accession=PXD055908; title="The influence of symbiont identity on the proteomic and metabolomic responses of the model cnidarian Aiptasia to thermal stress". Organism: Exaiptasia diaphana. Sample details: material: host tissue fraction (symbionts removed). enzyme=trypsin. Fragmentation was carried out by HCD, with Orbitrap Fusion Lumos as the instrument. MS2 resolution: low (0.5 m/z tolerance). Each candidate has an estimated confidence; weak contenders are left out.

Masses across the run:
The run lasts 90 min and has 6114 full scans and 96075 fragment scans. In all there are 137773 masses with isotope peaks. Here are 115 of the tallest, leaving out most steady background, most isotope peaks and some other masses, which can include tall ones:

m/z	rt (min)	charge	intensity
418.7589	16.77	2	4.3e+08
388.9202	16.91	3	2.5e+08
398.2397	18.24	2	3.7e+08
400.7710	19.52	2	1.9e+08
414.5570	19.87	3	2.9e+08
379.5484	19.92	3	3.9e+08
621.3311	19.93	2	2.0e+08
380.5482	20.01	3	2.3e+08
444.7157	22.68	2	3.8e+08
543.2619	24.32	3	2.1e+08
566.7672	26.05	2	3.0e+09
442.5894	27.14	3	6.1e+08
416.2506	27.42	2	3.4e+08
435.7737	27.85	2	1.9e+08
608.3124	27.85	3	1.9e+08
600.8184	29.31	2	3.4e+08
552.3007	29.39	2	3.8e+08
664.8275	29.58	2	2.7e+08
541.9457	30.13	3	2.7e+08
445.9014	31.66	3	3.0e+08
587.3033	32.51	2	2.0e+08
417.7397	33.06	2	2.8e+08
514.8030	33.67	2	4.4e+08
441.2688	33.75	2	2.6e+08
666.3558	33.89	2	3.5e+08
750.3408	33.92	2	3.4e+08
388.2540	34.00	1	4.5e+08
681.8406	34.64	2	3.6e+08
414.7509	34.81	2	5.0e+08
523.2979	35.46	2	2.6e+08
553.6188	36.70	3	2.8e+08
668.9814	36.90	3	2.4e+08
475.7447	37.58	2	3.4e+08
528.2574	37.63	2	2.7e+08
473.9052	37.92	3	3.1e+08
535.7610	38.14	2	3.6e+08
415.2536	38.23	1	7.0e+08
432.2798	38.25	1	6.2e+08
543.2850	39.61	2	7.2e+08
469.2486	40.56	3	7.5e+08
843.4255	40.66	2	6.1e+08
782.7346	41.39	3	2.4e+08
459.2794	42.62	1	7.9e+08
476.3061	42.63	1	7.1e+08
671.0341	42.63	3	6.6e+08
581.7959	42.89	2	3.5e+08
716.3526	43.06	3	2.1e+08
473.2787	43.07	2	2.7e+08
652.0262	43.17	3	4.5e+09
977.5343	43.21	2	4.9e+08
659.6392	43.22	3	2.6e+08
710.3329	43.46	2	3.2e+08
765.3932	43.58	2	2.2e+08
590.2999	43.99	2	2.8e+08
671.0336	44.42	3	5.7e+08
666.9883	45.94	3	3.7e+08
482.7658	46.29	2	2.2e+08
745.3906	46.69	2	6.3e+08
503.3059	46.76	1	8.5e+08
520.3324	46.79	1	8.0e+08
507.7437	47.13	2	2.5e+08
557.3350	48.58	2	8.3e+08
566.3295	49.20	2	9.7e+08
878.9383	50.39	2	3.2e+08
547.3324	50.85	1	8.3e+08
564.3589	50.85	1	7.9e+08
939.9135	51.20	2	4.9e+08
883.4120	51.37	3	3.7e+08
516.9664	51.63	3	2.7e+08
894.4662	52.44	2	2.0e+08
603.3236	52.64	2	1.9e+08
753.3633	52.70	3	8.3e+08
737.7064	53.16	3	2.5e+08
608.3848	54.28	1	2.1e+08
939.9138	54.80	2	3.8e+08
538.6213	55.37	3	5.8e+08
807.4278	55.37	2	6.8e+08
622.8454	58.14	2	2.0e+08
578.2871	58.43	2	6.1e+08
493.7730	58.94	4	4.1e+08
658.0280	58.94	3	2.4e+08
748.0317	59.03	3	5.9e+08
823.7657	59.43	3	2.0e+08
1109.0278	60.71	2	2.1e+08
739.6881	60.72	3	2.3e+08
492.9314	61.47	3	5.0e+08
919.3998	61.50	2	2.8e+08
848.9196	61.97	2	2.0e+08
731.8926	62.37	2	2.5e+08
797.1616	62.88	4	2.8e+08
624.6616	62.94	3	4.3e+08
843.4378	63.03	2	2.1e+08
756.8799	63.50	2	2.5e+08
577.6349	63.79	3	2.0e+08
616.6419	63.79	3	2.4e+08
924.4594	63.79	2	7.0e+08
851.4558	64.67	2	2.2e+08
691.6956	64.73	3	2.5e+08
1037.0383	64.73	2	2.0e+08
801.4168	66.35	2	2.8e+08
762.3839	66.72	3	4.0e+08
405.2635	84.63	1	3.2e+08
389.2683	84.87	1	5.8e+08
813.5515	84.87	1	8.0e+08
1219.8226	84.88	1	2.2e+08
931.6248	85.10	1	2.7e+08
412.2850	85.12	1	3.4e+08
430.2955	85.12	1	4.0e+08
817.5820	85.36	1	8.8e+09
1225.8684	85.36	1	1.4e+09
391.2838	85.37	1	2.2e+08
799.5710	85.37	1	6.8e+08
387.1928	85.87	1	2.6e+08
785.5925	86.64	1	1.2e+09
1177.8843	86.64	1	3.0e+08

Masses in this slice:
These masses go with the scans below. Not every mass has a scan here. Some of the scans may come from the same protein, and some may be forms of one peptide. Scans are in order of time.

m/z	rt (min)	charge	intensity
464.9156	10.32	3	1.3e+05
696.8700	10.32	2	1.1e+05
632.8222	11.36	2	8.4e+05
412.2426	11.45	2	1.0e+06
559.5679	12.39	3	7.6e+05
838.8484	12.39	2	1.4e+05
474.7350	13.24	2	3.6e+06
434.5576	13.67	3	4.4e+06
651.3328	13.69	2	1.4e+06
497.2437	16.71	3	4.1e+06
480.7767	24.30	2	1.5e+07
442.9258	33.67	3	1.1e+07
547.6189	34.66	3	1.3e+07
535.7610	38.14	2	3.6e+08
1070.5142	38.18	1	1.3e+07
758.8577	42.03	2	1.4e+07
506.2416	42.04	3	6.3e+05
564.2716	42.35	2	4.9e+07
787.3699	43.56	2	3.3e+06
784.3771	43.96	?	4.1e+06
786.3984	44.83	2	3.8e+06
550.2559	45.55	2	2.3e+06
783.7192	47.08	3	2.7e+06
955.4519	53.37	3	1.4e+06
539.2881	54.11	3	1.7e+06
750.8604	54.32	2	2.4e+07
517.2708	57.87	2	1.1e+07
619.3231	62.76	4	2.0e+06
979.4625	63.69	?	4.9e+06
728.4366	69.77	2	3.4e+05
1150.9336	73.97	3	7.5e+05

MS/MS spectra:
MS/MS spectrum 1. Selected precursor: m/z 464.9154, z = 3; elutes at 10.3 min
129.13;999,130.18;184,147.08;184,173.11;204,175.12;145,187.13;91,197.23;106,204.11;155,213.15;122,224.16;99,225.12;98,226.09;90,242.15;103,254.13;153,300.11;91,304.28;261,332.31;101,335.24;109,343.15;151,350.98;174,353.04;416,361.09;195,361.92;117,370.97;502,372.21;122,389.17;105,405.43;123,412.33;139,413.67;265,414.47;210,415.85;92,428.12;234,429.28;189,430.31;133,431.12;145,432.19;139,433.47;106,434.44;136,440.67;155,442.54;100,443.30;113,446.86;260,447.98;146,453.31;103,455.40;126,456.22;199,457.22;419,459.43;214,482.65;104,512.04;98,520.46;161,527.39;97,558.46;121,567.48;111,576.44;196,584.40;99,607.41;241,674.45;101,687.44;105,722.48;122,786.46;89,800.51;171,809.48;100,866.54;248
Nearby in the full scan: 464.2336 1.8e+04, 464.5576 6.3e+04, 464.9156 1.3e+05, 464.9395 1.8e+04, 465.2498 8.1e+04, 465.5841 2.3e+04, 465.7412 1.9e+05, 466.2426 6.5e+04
Call: KIEGVGSDSGKTSK
Certainty: confident, 99%
From: Peptidyl-prolyl cis-trans isomerase (A4UIY6)
Annotated peaks:
| m/z | ion |
|---|---|
| 129.13 | y1-H2O |
| 370.97 | b3 |
| 457.22 | b10-H2O^2 or b10-NH3^2 |
| 866.54 | y9 |
| 607.41 | y6 |
| 576.44 | y12^2 |
| 147.08 | y1 |
| 520.46 | y5 |
| 405.43 | y8^2 |
| 722.48 | y7 |
| 335.24 | y3 |
| 242.15 | b2 |
| 809.48 | y8 |
| 224.16 | b2-H2O |
| 584.40 | b6 |
| 512.04 | y11^2 |
| 527.39 | b5 |
| 786.46 | b8 |

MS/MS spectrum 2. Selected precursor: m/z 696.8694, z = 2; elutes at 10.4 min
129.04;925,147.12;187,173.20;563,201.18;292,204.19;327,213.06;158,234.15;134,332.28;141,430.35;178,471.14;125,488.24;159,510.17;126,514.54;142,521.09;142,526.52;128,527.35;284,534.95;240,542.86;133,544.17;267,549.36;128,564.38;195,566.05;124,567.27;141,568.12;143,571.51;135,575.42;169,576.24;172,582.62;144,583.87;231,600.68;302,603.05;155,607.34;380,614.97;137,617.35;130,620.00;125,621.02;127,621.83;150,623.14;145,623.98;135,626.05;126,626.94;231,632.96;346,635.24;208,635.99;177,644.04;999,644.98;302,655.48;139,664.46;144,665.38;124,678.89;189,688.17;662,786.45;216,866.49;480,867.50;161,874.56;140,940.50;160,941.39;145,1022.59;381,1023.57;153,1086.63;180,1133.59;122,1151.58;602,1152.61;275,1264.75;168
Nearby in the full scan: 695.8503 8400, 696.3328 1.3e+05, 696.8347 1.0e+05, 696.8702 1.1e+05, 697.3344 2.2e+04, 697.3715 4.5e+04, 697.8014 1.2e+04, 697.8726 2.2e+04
Same neutral mass as scan 1, at another charge and at about the same time. Shared peaks include scan 1's b5, b8, y1, y6 and y9.
Call: KIEGVGSDSGKTSK
Certainty: confident, 99%
From: Peptidyl-prolyl cis-trans isomerase (A4UIY6)
Annotated peaks:
| m/z | ion |
|---|---|
| 129.04 | y1-H2O |
| 688.17 | p-H2O^2 |
| 1151.58 | y12 |
| 866.49 | y9 |
| 1022.59 | y11 |
| 607.34 | y6 |
| 632.96 | y13^2 |
| 527.35 | b5 |
| 1152.61 | y12 iso1 |
| 786.45 | b8 |
| 147.12 | y1 |
| 1264.75 | y13 |
| 867.50 | y9 iso1 |
| 1023.57 | y11 iso1 |
| 567.27 | b6-NH3 or y12-H2O^2 |
| 234.15 | y2 |
| 1133.59 | y12-H2O |

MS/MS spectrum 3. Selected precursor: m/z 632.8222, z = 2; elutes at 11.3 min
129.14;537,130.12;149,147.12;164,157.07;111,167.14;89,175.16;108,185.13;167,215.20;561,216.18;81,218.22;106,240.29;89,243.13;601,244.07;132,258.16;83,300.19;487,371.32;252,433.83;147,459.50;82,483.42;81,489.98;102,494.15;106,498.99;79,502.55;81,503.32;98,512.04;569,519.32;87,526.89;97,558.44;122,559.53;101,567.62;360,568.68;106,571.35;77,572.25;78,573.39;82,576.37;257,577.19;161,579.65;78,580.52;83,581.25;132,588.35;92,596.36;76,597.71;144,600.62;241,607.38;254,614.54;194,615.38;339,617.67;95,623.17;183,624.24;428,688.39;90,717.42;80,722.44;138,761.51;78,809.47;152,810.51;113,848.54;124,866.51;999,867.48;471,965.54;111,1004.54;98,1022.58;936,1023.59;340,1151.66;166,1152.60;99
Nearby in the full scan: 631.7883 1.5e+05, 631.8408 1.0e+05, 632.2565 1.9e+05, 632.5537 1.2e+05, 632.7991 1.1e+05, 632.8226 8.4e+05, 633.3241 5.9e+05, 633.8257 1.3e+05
Relative to scan 2, the neutral mass is about 128.09 Da lighter. Recurring here: that scan's y1, y6, y9, y11 and y12.
Call: IEGVGSDSGKTSK
Certainty: confident, 99%
From: Peptidyl-prolyl cis-trans isomerase (A4UIY6)
Annotated peaks:
| m/z | ion |
|---|---|
| 866.51 | y9 |
| 1022.58 | y11 |
| 243.13 | b2 |
| 512.04 | y11^2 |
| 215.20 | a2 |
| 129.14 | y1-H2O |
| 300.19 | b3 |
| 867.48 | y9 iso1 |
| 624.24 | p-H2O^2 |
| 1023.59 | y11 iso1 |
| 576.37 | y12^2 |
| 607.38 | y6 |
| 371.32 | a4 |
| 1151.66 | y12 |
| 147.12 | y1 |
| 809.47 | y8 |
| 433.83 | y9^2 |
| 722.44 | y7 |
| 965.54 | y10 |
| 1152.60 | y12 iso1 |
| 503.32 | y5-NH3 |
| 1004.54 | y11-H2O |
| 483.42 | y10^2 |
| 717.42 | a8 |

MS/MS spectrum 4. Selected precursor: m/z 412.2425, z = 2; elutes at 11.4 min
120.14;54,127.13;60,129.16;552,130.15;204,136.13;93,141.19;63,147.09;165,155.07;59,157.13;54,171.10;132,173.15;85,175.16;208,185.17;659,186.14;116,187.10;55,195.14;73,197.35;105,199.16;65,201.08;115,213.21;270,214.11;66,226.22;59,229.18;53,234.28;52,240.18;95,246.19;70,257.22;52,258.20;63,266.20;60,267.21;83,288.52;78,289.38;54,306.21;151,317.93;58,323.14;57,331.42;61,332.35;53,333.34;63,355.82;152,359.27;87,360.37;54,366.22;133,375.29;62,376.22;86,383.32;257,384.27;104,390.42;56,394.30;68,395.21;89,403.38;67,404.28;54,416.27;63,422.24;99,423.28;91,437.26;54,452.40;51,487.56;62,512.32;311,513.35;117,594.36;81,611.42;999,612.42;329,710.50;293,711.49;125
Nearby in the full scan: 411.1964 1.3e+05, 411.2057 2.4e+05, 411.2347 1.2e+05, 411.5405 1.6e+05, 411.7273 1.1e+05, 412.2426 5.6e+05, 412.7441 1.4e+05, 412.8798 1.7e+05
Call: IVVEHAR
Certainty: probable, 95%
From: RRM domain-containing protein (A0A913XGF3)
Annotated peaks:
| m/z | ion |
|---|---|
| 611.42 | y5 |
| 185.17 | a2 |
| 612.42 | y5 iso1 |
| 512.32 | y4 |
| 710.50 | y6 |
| 213.21 | b2 |
| 383.32 | y3 |
| 175.16 | y1 |
| 355.82 | y6^2 |
| 306.21 | y5^2 |
| 366.22 | y3-NH3 |
| 711.49 | y6 iso1 |
| 513.35 | y4 iso1 |
| 594.36 | y5-NH3 |
| 195.14 | b2-H2O |
| 246.19 | y2 |
| 157.13 | y1-H2O |
| 229.18 | y2-NH3 |

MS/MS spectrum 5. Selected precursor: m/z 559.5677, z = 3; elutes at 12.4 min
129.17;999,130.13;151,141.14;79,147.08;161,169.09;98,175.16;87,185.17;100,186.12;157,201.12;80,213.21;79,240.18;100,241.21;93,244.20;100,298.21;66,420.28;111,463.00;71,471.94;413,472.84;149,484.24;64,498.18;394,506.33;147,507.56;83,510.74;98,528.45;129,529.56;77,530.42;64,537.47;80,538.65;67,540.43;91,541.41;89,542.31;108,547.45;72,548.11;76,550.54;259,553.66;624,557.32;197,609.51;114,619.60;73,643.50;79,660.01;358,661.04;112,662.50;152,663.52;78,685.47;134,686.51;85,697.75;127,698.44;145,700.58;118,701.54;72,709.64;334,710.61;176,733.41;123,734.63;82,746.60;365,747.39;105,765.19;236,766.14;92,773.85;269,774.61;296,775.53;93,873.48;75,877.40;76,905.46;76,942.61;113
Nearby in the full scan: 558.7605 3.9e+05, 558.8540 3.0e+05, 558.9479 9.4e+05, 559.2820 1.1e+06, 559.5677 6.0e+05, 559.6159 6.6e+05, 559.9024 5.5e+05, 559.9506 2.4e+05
Call: GKPAEDEC(cam)FHC(cam)GNR
Certainty: confident, 99%
From: RNA-binding protein 4.1-like (A0A913YUE8)
Annotated peaks:
| m/z | ion |
|---|---|
| 553.66 | p-H2O^3 |
| 498.18 | y12^3 |
| 746.60 | y12^2 |
| 186.12 | b2 |
| 662.50 | y10^2 |
| 506.33 | y4 |
| 697.75 | y11^2 |
| 540.43 | y8^2 |
| 175.16 | y1 |
| 643.50 | y5 |

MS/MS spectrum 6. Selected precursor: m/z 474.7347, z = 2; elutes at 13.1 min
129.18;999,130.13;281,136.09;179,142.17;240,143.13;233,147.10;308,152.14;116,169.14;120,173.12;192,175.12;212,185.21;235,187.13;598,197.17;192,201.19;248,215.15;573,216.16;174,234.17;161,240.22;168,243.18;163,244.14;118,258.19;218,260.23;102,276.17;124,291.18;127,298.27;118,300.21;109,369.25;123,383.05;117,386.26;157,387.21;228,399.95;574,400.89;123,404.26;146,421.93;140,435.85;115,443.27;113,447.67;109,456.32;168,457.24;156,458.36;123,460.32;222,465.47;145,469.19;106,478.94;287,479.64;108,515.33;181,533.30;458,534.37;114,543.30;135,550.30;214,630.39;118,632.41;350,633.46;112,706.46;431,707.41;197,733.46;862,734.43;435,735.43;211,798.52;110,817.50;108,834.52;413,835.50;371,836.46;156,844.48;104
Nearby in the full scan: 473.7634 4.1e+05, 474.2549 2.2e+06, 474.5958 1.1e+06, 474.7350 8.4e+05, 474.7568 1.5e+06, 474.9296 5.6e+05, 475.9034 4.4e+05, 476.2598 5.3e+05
Compared with scan 3, this peptide measures about 316.17 Da lighter. The peaks in common include scan 3's b2, b3 and y1. Shifted by that mass: that scan's y6 to 291.18 (y3 here), y9 to 550.30 (y6 here), y11 to 706.46 (y8 here).
Call: IEGVGSDSGK
Certainty: probable, 95%
From: Peptidyl-prolyl cis-trans isomerase (A4UIY6)
Annotated peaks:
| m/z | ion |
|---|---|
| 129.18 | y1-H2O |
| 215.15 | a2 |
| 706.46 | y8 |
| 147.10 | y1 |
| 550.30 | y6 |
| 707.41 | y8 iso1 |
| 456.32 | b5 |
| 243.18 | b2 |
| 543.30 | b6 |
| 291.18 | y3 |
| 300.21 | b3 |

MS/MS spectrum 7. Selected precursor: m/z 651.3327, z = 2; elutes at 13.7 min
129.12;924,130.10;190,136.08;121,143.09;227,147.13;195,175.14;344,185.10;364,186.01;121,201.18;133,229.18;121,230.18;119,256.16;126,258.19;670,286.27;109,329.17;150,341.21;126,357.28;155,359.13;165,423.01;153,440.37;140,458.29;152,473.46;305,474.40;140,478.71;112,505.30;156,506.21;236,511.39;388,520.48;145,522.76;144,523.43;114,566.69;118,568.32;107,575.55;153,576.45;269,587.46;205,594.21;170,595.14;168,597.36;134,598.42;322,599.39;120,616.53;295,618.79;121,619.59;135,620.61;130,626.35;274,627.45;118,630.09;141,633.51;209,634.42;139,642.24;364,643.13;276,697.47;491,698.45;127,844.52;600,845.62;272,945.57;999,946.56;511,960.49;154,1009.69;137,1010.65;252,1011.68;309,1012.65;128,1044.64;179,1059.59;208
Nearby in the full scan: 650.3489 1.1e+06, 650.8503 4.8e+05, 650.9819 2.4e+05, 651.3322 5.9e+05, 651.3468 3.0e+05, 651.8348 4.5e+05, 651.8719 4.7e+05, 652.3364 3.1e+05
Call: AGEVTFADAHKR
Certainty: confident, 99%
From: RRM domain-containing protein (A0A913XGF3)
Annotated peaks:
| m/z | ion |
|---|---|
| 945.57 | y8 |
| 129.12 | b2 |
| 258.19 | b3 |
| 844.52 | y7 |
| 946.56 | y8 iso1 |
| 697.47 | y6 |
| 511.39 | y4 |
| 642.24 | p-H2O^2 |
| 175.14 | y1 |
| 473.46 | y8^2 |
| 626.35 | y5 |
| 845.62 | y7 iso1 |
| 587.46 | y10^2 or b6-H2O |
| 1044.64 | y9 |
| 357.28 | b4 |
| 423.01 | y7^2 |
| 458.29 | b5 |
| 329.17 | a4 |
| 440.37 | y3 |
| 698.45 | y6 iso1 |
| 627.45 | y5 iso1 |
| 286.27 | y2-NH3 |

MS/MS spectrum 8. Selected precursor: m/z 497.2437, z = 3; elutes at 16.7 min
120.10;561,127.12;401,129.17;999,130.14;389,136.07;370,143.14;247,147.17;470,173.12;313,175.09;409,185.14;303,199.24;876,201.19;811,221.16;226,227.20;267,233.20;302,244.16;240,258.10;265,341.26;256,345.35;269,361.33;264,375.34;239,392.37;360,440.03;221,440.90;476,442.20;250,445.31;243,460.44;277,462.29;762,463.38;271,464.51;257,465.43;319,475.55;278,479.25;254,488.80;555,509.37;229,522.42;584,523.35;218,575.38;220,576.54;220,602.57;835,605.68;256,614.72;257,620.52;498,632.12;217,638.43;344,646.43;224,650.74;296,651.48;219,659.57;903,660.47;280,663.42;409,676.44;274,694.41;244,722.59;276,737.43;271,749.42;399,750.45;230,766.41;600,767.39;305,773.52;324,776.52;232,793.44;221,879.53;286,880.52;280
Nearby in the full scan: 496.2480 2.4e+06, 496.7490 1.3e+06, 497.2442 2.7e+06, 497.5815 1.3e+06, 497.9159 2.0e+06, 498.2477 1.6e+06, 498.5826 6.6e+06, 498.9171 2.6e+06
Call: no peptide assigned

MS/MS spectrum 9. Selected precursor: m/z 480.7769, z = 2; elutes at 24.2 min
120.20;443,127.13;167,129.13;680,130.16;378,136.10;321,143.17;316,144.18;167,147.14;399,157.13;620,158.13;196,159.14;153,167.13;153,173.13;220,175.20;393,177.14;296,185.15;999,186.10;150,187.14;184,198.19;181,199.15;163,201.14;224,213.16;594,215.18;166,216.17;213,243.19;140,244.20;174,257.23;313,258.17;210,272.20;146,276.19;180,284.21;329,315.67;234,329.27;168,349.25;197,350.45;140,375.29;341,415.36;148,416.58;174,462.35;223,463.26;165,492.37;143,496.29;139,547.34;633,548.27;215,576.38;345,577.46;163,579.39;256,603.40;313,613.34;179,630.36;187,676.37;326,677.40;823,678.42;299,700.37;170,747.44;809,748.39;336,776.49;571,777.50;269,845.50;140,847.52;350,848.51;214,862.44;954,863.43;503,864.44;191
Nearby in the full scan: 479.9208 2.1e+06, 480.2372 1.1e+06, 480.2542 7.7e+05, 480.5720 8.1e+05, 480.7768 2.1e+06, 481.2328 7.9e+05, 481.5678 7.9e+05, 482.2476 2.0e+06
Call: LAVTNLSSR
Certainty: confident, 99%
From: RRM domain-containing protein (A0A913XGF3)
Annotated peaks:
| m/z | ion |
|---|---|
| 185.15 | b2 |
| 677.40 | y6 |
| 157.13 | a2 |
| 776.49 | y7 |
| 175.20 | y1 |
| 847.52 | y8 |
| 576.38 | y5 |
| 284.21 | b3 |
| 678.42 | y6 iso1 |
| 777.50 | y7 iso1 |
| 462.35 | y4 |
| 848.51 | y8 iso1 |
| 349.25 | y3 |
| 244.20 | y2-H2O |
| 577.46 | y5 iso1 |
| 167.13 | b2-H2O |

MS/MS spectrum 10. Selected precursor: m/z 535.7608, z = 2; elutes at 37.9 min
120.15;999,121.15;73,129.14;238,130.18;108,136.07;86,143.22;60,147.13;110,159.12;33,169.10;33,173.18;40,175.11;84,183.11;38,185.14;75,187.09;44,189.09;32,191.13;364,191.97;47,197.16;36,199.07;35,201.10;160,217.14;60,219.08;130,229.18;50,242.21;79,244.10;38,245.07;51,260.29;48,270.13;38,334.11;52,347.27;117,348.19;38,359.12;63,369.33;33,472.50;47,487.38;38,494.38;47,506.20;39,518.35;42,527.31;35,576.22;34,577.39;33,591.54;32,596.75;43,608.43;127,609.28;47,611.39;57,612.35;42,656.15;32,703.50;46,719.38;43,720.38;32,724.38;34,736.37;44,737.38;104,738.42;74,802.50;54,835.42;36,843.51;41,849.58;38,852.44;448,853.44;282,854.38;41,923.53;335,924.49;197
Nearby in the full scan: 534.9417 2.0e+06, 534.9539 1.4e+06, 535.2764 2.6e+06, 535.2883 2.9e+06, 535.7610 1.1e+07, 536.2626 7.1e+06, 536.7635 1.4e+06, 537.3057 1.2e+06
Call: FADENFSLK
Certainty: confident, 99%
From: Peptidyl-prolyl cis-trans isomerase (A4UIY6)
Annotated peaks:
| m/z | ion |
|---|---|
| 852.44 | y7 |
| 191.13 | a2 |
| 923.53 | y8 |
| 853.44 | y7 iso1 |
| 129.14 | y1-H2O |
| 201.10 | b2-H2O |
| 219.08 | b2 |
| 608.43 | y5 |
| 347.27 | y3 |
| 147.13 | y1 |
| 737.38 | y6 |
| 242.21 | y2-H2O |
| 334.11 | b3 |
| 260.29 | y2 |
| 609.28 | y5 iso1 |
| 494.38 | y4 |
| 719.38 | y6-H2O |
| 835.42 | y7-NH3 |
| 724.38 | b6 |

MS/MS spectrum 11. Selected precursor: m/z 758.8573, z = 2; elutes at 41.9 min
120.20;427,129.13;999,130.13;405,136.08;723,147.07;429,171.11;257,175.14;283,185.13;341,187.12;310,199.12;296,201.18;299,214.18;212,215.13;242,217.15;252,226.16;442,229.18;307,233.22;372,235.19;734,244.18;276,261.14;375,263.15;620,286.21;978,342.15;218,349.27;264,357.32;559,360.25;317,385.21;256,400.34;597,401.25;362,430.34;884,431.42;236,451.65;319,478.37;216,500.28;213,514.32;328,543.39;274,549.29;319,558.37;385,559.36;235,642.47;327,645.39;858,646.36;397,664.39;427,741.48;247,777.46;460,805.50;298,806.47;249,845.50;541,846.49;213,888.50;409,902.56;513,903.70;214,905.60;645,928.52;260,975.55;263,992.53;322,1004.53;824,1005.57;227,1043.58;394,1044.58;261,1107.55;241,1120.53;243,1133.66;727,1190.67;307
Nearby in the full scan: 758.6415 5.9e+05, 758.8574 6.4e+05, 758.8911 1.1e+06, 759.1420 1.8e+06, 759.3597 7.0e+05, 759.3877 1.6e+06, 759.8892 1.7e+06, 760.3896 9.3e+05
Call: VYFDM(ox)SLSGTPAGR
Certainty: confident, 99%
From: Peptidyl-prolyl cis-trans isomerase (A4UIY6)
Annotated peaks:
| m/z | ion |
|---|---|
| 645.39 | y7 |
| 235.19 | a2 |
| 136.08 | immonium Y |
| 263.15 | b2 |
| 400.34 | y4 |
| 845.50 | y9 |
| 120.20 | immonium F |
| 646.36 | y7 iso1 |
| 558.37 | y6 |
| 992.53 | y10 |
| 175.14 | y1 |
| 975.55 | y10-NH3 |
| 741.48 | y8-NH3 or b6-H2O |
| 215.13 | y2-NH3 |
| 1107.55 | y11 |
| 846.49 | y9 iso1 |
| 214.18 | y2-H2O |

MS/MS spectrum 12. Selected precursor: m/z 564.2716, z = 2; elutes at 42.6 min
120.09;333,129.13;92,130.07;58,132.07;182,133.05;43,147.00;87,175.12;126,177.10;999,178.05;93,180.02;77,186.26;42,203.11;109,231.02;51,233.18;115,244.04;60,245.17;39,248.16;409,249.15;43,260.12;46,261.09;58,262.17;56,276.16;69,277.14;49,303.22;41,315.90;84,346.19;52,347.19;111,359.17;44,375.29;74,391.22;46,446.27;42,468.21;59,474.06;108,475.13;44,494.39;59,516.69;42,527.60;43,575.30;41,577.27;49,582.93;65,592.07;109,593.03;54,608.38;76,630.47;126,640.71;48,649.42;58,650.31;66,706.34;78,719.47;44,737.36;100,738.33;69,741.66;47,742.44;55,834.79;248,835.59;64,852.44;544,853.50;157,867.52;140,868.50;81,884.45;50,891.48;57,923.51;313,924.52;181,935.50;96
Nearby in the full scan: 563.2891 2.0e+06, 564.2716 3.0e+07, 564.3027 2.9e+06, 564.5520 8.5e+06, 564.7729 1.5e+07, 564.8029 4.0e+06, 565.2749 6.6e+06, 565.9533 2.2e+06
Relative to scan 10, this peptide measures about 57.02 Da heavier. Recurring here: scan 10's y1, y2, y3, y4, y5, y6, y7 and y8. Shifted by that mass: that scan's b2 to 276.16, b3 to 391.22.
Call: (cam)-FADENFSLK
Certainty: probable, 85%
Lower-ranked matches: none of these - unlikely, 15%
From: Peptidyl-prolyl cis-trans isomerase (A4UIY6)
Annotated peaks:
| m/z | ion |
|---|---|
| 177.10 | a1 |
| 852.44 | y7 |
| 248.16 | a2 |
| 120.09 | immonium F |
| 923.51 | y8 |
| 924.52 | y8 iso1 |
| 853.50 | y7 iso1 |
| 347.19 | y3 |
| 737.36 | y6 |
| 129.13 | y1-H2O |
| 147.00 | y1 |
| 608.38 | y5 |
| 276.16 | b2 |
| 494.39 | y4 |
| 260.12 | y2 |
| 391.22 | b3 |
| 719.47 | y6-H2O |

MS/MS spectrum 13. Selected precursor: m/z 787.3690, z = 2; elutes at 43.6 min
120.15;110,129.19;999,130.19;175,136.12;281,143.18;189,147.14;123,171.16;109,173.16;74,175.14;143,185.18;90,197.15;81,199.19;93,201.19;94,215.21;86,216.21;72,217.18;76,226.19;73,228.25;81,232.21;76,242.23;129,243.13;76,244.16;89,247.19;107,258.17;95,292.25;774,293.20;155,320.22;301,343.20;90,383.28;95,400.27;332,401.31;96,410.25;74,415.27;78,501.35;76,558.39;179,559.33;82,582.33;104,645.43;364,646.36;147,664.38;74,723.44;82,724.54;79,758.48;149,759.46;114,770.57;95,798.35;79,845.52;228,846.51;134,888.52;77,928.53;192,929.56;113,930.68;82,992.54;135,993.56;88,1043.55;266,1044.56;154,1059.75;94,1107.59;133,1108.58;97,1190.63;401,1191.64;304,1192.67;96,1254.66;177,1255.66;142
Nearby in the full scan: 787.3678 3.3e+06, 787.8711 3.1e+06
Compared with scan 11, this peptide measures about 57.02 Da heavier. Shared peaks include that scan's y1, y4, y6, y7, y9, y10 and y11. Moved by the same mass: scan 11's b2 to 320.22.
Call: (cam)-VYFDM(ox)SLSGTPAGR
Certainty: possible, 60%
Lower-ranked matches: none of these - possible, 40%
From: Peptidyl-prolyl cis-trans isomerase (A4UIY6), if the peptide is right
Annotated peaks:
| m/z | ion |
|---|---|
| 129.19 | a1 |
| 292.25 | a2 |
| 645.43 | y7 |
| 400.27 | y4 |
| 320.22 | b2 |
| 136.12 | immonium Y |
| 845.52 | y9 |
| 558.39 | y6 |
| 1254.66 | y12 |
| 758.48 | y8 |
| 646.36 | y7 iso1 |
| 175.14 | y1 |
| 1255.66 | y12 iso1 |
| 992.54 | y10 |
| 846.51 | y9 iso1 |
| 1107.59 | y11 |
| 120.15 | immonium F |
| 582.33 | b4 |
| 1108.58 | y11 iso1 |
| 401.31 | y4 iso1 |
| 383.28 | y4-NH3 |
| 993.56 | y10 iso1 |
| 215.21 | y2-NH3 |
| 559.33 | y6 iso1 |
| 798.35 | b6-H2O |
| 501.35 | y5 |
| 232.21 | y2 |

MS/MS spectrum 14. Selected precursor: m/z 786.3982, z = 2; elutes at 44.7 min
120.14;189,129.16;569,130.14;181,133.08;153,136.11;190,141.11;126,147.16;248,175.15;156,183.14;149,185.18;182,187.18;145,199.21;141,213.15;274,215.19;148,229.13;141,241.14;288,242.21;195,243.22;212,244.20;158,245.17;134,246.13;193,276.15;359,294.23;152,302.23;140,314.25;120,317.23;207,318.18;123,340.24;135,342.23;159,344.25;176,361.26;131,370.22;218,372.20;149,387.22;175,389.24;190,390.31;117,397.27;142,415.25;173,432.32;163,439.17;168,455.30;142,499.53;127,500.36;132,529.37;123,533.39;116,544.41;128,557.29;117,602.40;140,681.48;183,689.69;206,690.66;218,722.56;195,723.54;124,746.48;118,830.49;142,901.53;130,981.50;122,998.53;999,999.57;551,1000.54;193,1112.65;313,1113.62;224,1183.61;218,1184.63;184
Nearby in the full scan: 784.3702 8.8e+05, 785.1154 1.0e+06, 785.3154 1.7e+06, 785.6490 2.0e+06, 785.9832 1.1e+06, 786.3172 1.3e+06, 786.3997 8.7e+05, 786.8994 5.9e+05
Call: AFGLANPANNGLDAAR
Certainty: confident, 99%
From: GH18 domain-containing protein (A0A913XD42)
Annotated peaks:
| m/z | ion |
|---|---|
| 998.53 | y10 |
| 999.57 | y10 iso1 |
| 276.15 | b3 |
| 1112.65 | y11 |
| 1113.62 | y11 iso1 |
| 1183.61 | y12 |
| 317.23 | y3 |
| 246.13 | y2 |
| 389.24 | b4 |
| 120.14 | immonium F |
| 1184.63 | y12 iso1 |
| 415.25 | y4-NH3 |
| 432.32 | y4 or a5 |
| 175.15 | y1 |
| 830.49 | y8 |
| 229.13 | y2-NH3 |
| 602.40 | y6 |
| 361.26 | a4 |
| 901.53 | y9 |
| 981.50 | y10-NH3 |
| 557.29 | b6-NH3 |

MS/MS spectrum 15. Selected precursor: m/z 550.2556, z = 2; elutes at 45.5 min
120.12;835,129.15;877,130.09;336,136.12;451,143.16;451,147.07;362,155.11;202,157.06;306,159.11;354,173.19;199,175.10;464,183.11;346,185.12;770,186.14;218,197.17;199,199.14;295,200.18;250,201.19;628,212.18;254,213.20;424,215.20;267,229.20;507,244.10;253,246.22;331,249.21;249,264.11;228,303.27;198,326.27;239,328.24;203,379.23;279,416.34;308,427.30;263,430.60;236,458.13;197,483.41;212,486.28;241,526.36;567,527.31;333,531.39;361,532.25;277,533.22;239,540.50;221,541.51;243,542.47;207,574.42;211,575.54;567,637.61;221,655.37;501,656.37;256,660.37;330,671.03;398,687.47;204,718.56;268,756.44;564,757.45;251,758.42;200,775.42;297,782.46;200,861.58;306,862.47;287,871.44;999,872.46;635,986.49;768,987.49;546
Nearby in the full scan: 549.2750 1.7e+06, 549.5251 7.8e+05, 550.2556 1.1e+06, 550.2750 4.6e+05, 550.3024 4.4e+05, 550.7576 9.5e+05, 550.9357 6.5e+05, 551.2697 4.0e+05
Call: LDDTEFFGR
Certainty: confident, 99%
From: RRM domain-containing protein (A0A913XGF3)
Annotated peaks:
| m/z | ion |
|---|---|
| 871.44 | y7 |
| 120.12 | immonium F |
| 986.49 | y8 |
| 872.46 | y7 iso1 |
| 201.19 | a2 |
| 526.36 | y4 |
| 756.44 | y6 |
| 987.49 | y8 iso1 |
| 229.20 | b2 |
| 655.37 | y5 |
| 175.10 | y1 |
| 379.23 | y3 |
| 215.20 | y2-NH3 |
| 427.30 | b4-H2O or y7-H2O^2 |
| 656.37 | y5 iso1 |
| 757.45 | y6 iso1 |
| 541.51 | p-H2O^2 |
| 326.27 | b3-H2O |
| 574.42 | b5 |
| 328.24 | y5^2 |

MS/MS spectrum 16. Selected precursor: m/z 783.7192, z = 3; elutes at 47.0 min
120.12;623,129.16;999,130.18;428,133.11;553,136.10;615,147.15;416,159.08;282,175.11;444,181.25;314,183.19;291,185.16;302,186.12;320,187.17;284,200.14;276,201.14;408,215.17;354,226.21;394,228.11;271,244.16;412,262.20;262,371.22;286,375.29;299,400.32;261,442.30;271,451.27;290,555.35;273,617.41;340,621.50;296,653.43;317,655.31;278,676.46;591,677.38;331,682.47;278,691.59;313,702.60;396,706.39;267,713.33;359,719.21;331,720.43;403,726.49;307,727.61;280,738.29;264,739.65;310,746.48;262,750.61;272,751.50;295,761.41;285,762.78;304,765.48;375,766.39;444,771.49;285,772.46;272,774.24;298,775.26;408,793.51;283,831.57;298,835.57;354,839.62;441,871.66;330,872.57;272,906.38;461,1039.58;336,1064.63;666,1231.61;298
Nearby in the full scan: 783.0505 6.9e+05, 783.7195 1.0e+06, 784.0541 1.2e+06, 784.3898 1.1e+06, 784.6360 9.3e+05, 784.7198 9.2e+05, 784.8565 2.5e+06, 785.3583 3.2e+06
Call: AISELDDSEFM(ox)GTHLQVQLAK with an M+1 precursor
Certainty: unlikely, 30%
Lower-ranked matches: IADTGEQGVLEEPFMQDILDK with an M+1 precursor - unlikely, 5%; none of these - likely, 65%
From: RNA-binding protein 4.1-like (A0A913YUE8), if the peptide is right
Annotated peaks (best match):
| m/z | ion |
|---|---|
| 129.16 | y1-H2O |
| 120.12 | immonium F |
| 147.15 | y1 |
| 244.16 | a3 |
| 775.26 | b14^2 |
| 185.16 | b2 |
| 831.57 | b8 or b15^2 |
| 621.50 | y11^2 |
| 200.14 | y2-H2O |
| 750.61 | y13-H2O^2 |
| 442.30 | y4-NH3 |
| 400.32 | y7^2 |

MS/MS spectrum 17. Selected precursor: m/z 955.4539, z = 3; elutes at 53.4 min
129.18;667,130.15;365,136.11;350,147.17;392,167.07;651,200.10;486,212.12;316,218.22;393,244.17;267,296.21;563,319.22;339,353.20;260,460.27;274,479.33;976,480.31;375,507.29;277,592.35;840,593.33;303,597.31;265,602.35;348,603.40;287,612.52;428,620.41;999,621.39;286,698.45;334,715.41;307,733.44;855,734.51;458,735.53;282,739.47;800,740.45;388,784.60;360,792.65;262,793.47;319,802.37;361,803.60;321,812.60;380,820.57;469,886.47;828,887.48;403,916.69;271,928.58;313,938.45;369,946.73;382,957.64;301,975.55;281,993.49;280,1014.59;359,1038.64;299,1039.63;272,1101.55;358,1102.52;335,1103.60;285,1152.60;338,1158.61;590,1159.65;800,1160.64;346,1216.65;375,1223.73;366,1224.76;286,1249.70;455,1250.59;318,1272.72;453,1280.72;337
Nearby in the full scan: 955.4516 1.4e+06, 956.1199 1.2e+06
Call: H(cam)TGPGILSM(ox)ANAGPNTNGSQFFIC(cam)TAK
Certainty: possible, 55%
Lower-ranked matches: (cam)-HTGPGILSM(ox)ANAGPNTNGSQFFIC(cam)TAK - unlikely, 15%; none of these - unlikely, 30%
From: Peptidyl-prolyl cis-trans isomerase (A4UIY6), if the peptide is right
Annotated peaks (best match):
| m/z | ion |
|---|---|
| 620.41 | b6 |
| 479.33 | y4 |
| 733.44 | b7 |
| 592.35 | y5 |
| 886.47 | y7 |
| 739.47 | y6 |
| 129.18 | y1-H2O |
| 167.07 | a1 |
| 1158.61 | y10 |
| 296.21 | b2 |
| 820.57 | b8 |
| 734.51 | b7 iso1 |
| 1272.72 | y11 |
| 612.52 | b12^2 |
| 887.48 | y7 iso1 |
| 218.22 | y2 |
| 147.17 | y1 |
| 740.45 | y6 iso1 |
| 480.31 | y4 iso1 |
| 1223.73 | b12 |
| 1014.59 | y8 |
| 1101.55 | y9 |
| 602.35 | b6-H2O |
| 319.22 | y3 |
| 1152.60 | b11 |
| 1280.72 | b13 |
| 715.41 | b7-H2O |
| 593.33 | y5 iso1 |
| 1038.64 | b10 |
| 1224.76 | b12 iso1 |
| 621.39 | b6 iso1 |
| 507.29 | b5 |
| 353.20 | b3 |

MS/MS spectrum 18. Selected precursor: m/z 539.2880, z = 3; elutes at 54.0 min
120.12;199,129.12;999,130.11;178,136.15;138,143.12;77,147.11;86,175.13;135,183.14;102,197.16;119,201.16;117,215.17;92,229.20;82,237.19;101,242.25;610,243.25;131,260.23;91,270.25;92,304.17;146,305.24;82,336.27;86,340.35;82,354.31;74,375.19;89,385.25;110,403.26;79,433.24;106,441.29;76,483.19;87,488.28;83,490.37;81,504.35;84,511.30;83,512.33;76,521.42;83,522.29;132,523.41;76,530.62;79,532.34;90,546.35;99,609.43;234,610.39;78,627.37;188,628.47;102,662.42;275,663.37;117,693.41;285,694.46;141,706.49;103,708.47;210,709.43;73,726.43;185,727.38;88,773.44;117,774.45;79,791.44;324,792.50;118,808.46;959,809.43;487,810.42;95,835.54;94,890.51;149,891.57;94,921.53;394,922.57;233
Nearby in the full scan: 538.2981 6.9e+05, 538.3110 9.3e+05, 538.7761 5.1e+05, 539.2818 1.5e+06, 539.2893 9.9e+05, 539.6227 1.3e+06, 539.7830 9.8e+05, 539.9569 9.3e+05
Call: HVVFGSVVEGMDVIK
Certainty: confident, 99%
From: Peptidyl-prolyl cis-trans isomerase (A4UIY6)
Annotated peaks:
| m/z | ion |
|---|---|
| 129.12 | y1-H2O |
| 242.25 | y2-H2O or b4^2 |
| 791.44 | y7 |
| 662.42 | y6 |
| 708.47 | b7-H2O |
| 120.12 | immonium F |
| 627.37 | b6 |
| 726.43 | b7 |
| 890.51 | y8 |
| 522.29 | b5-H2O |
| 792.50 | y7 iso1 |
| 663.37 | y6 iso1 |
| 628.47 | b6 iso1 |
| 237.19 | b2 |
| 891.57 | y8 iso1 |
| 260.23 | y2 |
| 727.38 | b7 iso1 |
| 147.11 | y1 |
| 336.27 | b3 |
| 709.43 | b7-H2O iso1 |

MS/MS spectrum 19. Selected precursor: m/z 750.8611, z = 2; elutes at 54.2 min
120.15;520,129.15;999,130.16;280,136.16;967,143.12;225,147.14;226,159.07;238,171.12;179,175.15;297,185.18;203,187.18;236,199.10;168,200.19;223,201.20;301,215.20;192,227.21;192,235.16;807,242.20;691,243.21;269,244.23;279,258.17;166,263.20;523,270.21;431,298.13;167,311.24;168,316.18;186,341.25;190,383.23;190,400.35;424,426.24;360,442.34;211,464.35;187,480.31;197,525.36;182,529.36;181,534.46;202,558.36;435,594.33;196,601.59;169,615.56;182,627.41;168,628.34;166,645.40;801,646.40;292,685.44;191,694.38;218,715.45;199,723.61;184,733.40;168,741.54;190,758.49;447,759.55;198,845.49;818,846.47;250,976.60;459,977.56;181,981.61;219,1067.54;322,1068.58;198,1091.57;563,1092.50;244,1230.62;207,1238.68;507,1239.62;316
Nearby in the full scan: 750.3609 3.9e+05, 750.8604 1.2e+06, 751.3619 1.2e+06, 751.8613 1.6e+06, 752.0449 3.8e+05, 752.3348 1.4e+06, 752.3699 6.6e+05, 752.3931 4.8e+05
Relative to scan 11, the neutral mass is about 15.99 Da lighter. Recurring here: scan 11's b2, y1, y4, y6, y7 and y9. Moved by the same mass: that scan's y10 to 976.60, y11 to 1091.57.
Call: VYFDMSLSGTPAGR
Certainty: confident, 99%
From: Peptidyl-prolyl cis-trans isomerase (A4UIY6)
Annotated peaks:
| m/z | ion |
|---|---|
| 136.16 | immonium Y |
| 845.49 | y9 |
| 235.16 | a2 |
| 645.40 | y7 |
| 1091.57 | y11 |
| 263.20 | b2 |
| 120.15 | immonium F |
| 1238.68 | y12 |
| 976.60 | y10 |
| 758.49 | y8 |
| 558.36 | y6 |
| 400.35 | y4 |
| 1239.62 | y12 iso1 |
| 175.15 | y1 |
| 646.40 | y7 iso1 |
| 846.47 | y9 iso1 |
| 1092.50 | y11 iso1 |
| 715.45 | a6 |
| 759.55 | y8 iso1 |
| 215.20 | y2-NH3 |
| 383.23 | y4-NH3 |
| 525.36 | b4 |
| 977.56 | y10 iso1 |
| 627.41 | y7-H2O |

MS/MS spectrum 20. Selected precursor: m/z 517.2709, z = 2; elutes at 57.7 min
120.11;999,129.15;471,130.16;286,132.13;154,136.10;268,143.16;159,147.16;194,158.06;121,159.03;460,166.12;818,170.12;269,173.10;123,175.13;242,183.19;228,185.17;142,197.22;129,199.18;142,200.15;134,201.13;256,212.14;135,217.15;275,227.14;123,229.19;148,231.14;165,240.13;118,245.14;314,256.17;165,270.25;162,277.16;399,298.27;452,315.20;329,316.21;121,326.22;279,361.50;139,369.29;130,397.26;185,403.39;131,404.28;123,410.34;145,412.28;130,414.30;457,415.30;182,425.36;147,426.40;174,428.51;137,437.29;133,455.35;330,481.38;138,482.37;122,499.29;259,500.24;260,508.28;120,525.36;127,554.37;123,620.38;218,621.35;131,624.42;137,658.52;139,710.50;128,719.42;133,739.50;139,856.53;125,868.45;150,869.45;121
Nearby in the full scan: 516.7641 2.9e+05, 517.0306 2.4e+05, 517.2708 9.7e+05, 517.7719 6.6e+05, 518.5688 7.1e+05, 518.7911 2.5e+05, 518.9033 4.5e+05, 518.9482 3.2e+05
Call: WKVPIDEF
Certainty: likely, 80%
Lower-ranked matches: none of these - unlikely, 20%
From: NADH dehydrogenase [ubiquinone] 1 beta subcomplex subunit 10 (A0A913XAB0), if the peptide is right
Annotated peaks:
| m/z | ion |
|---|---|
| 120.11 | immonium F |
| 166.12 | y1 |
| 414.30 | b3 |
| 298.27 | b2-NH3 |
| 315.20 | b2 |
| 620.38 | y5 |
| 397.26 | b3-NH3 |
| 868.45 | b7 |
| 410.34 | y3 |
| 739.50 | b6 |
| 624.42 | b5 |
| 719.42 | y6 |
| 508.28 | p-H2O^2 |

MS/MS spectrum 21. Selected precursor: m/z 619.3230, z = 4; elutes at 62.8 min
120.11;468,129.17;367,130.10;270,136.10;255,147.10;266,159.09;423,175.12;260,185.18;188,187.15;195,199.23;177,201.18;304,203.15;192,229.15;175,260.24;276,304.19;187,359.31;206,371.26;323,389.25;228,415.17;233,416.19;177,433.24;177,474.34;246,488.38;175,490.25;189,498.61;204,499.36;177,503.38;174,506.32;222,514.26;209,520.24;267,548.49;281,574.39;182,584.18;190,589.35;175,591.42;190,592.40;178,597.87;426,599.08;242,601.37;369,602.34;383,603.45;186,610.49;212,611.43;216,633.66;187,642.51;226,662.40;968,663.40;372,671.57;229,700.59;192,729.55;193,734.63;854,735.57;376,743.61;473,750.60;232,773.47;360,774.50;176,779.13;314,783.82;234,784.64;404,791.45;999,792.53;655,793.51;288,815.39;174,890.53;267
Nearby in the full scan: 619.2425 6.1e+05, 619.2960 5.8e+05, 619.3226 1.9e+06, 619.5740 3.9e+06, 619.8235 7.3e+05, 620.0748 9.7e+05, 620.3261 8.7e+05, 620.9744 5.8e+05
Compared with scan 18, this peptide measures about 858.42 Da heavier. Shared peaks include that scan's y1, y2, y6, y7 and y8.
Call: TTWLDNKHVVFGSVVEGMDVIK
Certainty: confident, 99%
From: Peptidyl-prolyl cis-trans isomerase (A4UIY6)
Annotated peaks:
| m/z | ion |
|---|---|
| 791.45 | y7 |
| 662.40 | y6 |
| 792.53 | y7 iso1 |
| 743.61 | b13^2 |
| 120.11 | immonium F |
| 597.87 | b10^2 |
| 159.09 | immonium W |
| 663.40 | y6 iso1 |
| 129.17 | y1-H2O |
| 548.49 | b9^2 |
| 260.24 | y2 |
| 890.53 | y8 |
| 147.10 | y1 |
| 175.12 | a2 |
| 474.34 | y4 |
| 671.57 | b11^2 |
| 389.25 | b3 |
| 359.31 | y3 |
| 203.15 | b2 |
| 185.18 | b2-H2O |

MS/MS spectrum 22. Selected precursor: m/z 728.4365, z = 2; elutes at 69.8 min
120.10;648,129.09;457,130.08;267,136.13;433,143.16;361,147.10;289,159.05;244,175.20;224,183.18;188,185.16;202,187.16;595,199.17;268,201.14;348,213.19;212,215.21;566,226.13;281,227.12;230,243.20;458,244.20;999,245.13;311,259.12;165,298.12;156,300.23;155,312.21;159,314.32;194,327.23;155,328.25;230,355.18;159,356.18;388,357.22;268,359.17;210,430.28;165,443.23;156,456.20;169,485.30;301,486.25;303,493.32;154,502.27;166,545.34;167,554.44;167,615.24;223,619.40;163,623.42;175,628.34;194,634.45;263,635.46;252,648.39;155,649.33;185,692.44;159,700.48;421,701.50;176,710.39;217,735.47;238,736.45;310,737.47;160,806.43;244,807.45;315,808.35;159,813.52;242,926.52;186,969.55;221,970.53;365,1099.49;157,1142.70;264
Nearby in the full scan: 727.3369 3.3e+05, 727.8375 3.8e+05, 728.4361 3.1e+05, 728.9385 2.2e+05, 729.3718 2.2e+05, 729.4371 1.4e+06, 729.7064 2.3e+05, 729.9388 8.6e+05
Call: TLVSELLPTLIEK
Certainty: probable, 95%
From: Ras-associating and dilute domain-containing protein-like (A0A913XA21)
Annotated peaks:
| m/z | ion |
|---|---|
| 187.16 | a2 |
| 215.21 | b2 |
| 129.09 | y1-H2O |
| 700.48 | y6 |
| 147.10 | y1 |
| 1142.70 | y10 |
| 813.52 | y7 |
| 314.32 | b3 |
| 926.52 | y8 |
| 701.50 | y6 iso1 |
| 502.27 | y4 |
| 259.12 | y2-NH3 |

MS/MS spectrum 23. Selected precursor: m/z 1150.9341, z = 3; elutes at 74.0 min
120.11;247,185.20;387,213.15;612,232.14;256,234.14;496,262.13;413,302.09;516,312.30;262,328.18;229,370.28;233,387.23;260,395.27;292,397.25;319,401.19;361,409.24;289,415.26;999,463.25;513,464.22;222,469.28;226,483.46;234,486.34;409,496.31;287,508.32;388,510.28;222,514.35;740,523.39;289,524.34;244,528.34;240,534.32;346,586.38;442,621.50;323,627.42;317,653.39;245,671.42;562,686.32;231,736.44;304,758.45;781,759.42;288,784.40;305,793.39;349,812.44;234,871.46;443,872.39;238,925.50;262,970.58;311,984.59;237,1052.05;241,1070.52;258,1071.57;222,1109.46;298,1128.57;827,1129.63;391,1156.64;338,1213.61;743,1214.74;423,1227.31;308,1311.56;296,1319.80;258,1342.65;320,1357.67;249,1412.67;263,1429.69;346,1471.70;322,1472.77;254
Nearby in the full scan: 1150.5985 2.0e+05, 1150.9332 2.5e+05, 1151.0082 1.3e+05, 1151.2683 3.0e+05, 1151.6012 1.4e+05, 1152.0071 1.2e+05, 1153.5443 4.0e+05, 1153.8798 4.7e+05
Call: VLSDVLGQANTGGVLNTLLLNNDGSILSHAGSGDK with an M+1 precursor
Certainty: probable, 95%
From: Roadblock/LAMTOR2 domain-containing protein (A0A913XY92)
Annotated peaks:
| m/z | ion |
|---|---|
| 415.26 | b4 |
| 1128.57 | y12 |
| 758.45 | y8 |
| 514.35 | b5 |
| 213.15 | b2 |
| 671.42 | y7 |
| 463.25 | y5 |
| 871.46 | y9 |
| 262.13 | y2 |
| 1129.63 | y12 iso1 |
| 185.20 | a2 |
| 534.32 | y6 |
| 1471.70 | y15 |
| 397.25 | b4-H2O |
| 627.42 | b6 |
| 1227.31 | y25^2 |
| 736.44 | y15^2 |
| 759.42 | y8 iso1 |
| 496.31 | b5-H2O |
| 1412.67 | y29^2 |
| 387.23 | a4 |
| 1070.52 | y21^2 or a11 |
| 1319.80 | y27^2 |
| 232.14 | y5^2 |
| 1472.77 | y15 iso1 |
| 1357.67 | y14 |
| 653.39 | y7-H2O |
| 872.39 | y9 iso1 |
| 984.59 | y10 |
| 812.44 | b8 |
| 1071.57 | y11 |

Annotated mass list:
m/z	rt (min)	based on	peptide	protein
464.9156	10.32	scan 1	KIEGVGSDSGKTSK	Peptidyl-prolyl cis-trans isomerase (A4UIY6)
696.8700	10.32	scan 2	KIEGVGSDSGKTSK	Peptidyl-prolyl cis-trans isomerase (A4UIY6)
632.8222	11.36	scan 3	IEGVGSDSGKTSK	Peptidyl-prolyl cis-trans isomerase (A4UIY6)
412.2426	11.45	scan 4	IVVEHAR	RRM domain-containing protein (A0A913XGF3)
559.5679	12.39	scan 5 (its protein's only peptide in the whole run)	GKPAEDEC(cam)FHC(cam)GNR	RNA-binding protein 4.1-like (A0A913YUE8) (rests on one peptide)
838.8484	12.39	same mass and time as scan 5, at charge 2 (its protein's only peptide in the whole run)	GKPAEDEC(cam)FHC(cam)GNR	RNA-binding protein 4.1-like (A0A913YUE8) (rests on one peptide)
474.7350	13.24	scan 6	IEGVGSDSGK	Peptidyl-prolyl cis-trans isomerase (A4UIY6)
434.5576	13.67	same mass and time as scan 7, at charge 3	AGEVTFADAHKR	RRM domain-containing protein (A0A913XGF3)
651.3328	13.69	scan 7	AGEVTFADAHKR	RRM domain-containing protein (A0A913XGF3)
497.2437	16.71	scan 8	unlabelled	-
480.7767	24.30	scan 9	LAVTNLSSR	RRM domain-containing protein (A0A913XGF3)
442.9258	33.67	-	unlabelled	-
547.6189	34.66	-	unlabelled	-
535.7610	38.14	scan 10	FADENFSLK	Peptidyl-prolyl cis-trans isomerase (A4UIY6)
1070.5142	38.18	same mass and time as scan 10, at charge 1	FADENFSLK	Peptidyl-prolyl cis-trans isomerase (A4UIY6)
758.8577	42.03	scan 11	VYFDM(ox)SLSGTPAGR	Peptidyl-prolyl cis-trans isomerase (A4UIY6)
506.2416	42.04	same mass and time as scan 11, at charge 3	VYFDM(ox)SLSGTPAGR	Peptidyl-prolyl cis-trans isomerase (A4UIY6)
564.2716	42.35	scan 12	(cam)-FADENFSLK	Peptidyl-prolyl cis-trans isomerase (A4UIY6)
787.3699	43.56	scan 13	(cam)-VYFDM(ox)SLSGTPAGR (uncertain)	Peptidyl-prolyl cis-trans isomerase (A4UIY6), if the peptide is right
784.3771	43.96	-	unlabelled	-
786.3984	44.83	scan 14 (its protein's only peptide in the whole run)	AFGLANPANNGLDAAR	GH18 domain-containing protein (A0A913XD42) (rests on one peptide)
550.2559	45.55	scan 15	LDDTEFFGR	RRM domain-containing protein (A0A913XGF3)
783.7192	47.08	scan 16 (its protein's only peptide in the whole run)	AISELDDSEFM(ox)GTHLQVQLAK with an M+1 precursor (only a guess)	RNA-binding protein 4.1-like (A0A913YUE8), if the peptide is right (rests on one peptide)
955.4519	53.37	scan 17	H(cam)TGPGILSM(ox)ANAGPNTNGSQFFIC(cam)TAK (uncertain)	Peptidyl-prolyl cis-trans isomerase (A4UIY6), if the peptide is right
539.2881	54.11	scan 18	HVVFGSVVEGMDVIK	Peptidyl-prolyl cis-trans isomerase (A4UIY6)
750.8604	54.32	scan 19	VYFDMSLSGTPAGR	Peptidyl-prolyl cis-trans isomerase (A4UIY6)
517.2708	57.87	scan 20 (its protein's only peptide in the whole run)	WKVPIDEF (uncertain)	NADH dehydrogenase [ubiquinone] 1 beta subcomplex subunit 10 (A0A913XAB0), if the peptide is right (rests on one peptide)
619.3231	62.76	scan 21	TTWLDNKHVVFGSVVEGMDVIK	Peptidyl-prolyl cis-trans isomerase (A4UIY6)
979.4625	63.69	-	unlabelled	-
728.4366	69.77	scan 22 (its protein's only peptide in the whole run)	TLVSELLPTLIEK	Ras-associating and dilute domain-containing protein-like (A0A913XA21) (rests on one peptide)
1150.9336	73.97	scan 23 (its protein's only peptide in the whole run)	VLSDVLGQANTGGVLNTLLLNNDGSILSHAGSGDK with an M+1 precursor	Roadblock/LAMTOR2 domain-containing protein (A0A913XY92) (rests on one peptide)

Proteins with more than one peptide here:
- Scans 1, 2, 3, 6, 10, 11, 12, 18, 19 and 21: 7 peptides of Peptidyl-prolyl cis-trans isomerase (A4UIY6). These scans cover residues 6-19, 83-91 and 119-154 of its 164 residues. Scans 13 and 17 may belong here too.
- Scans 4, 7, 9 and 15: 4 peptides of RRM domain-containing protein (A0A913XGF3). These scans cover residues 69-75, 118-126, 139-150 and 172-180 of its 331 residues.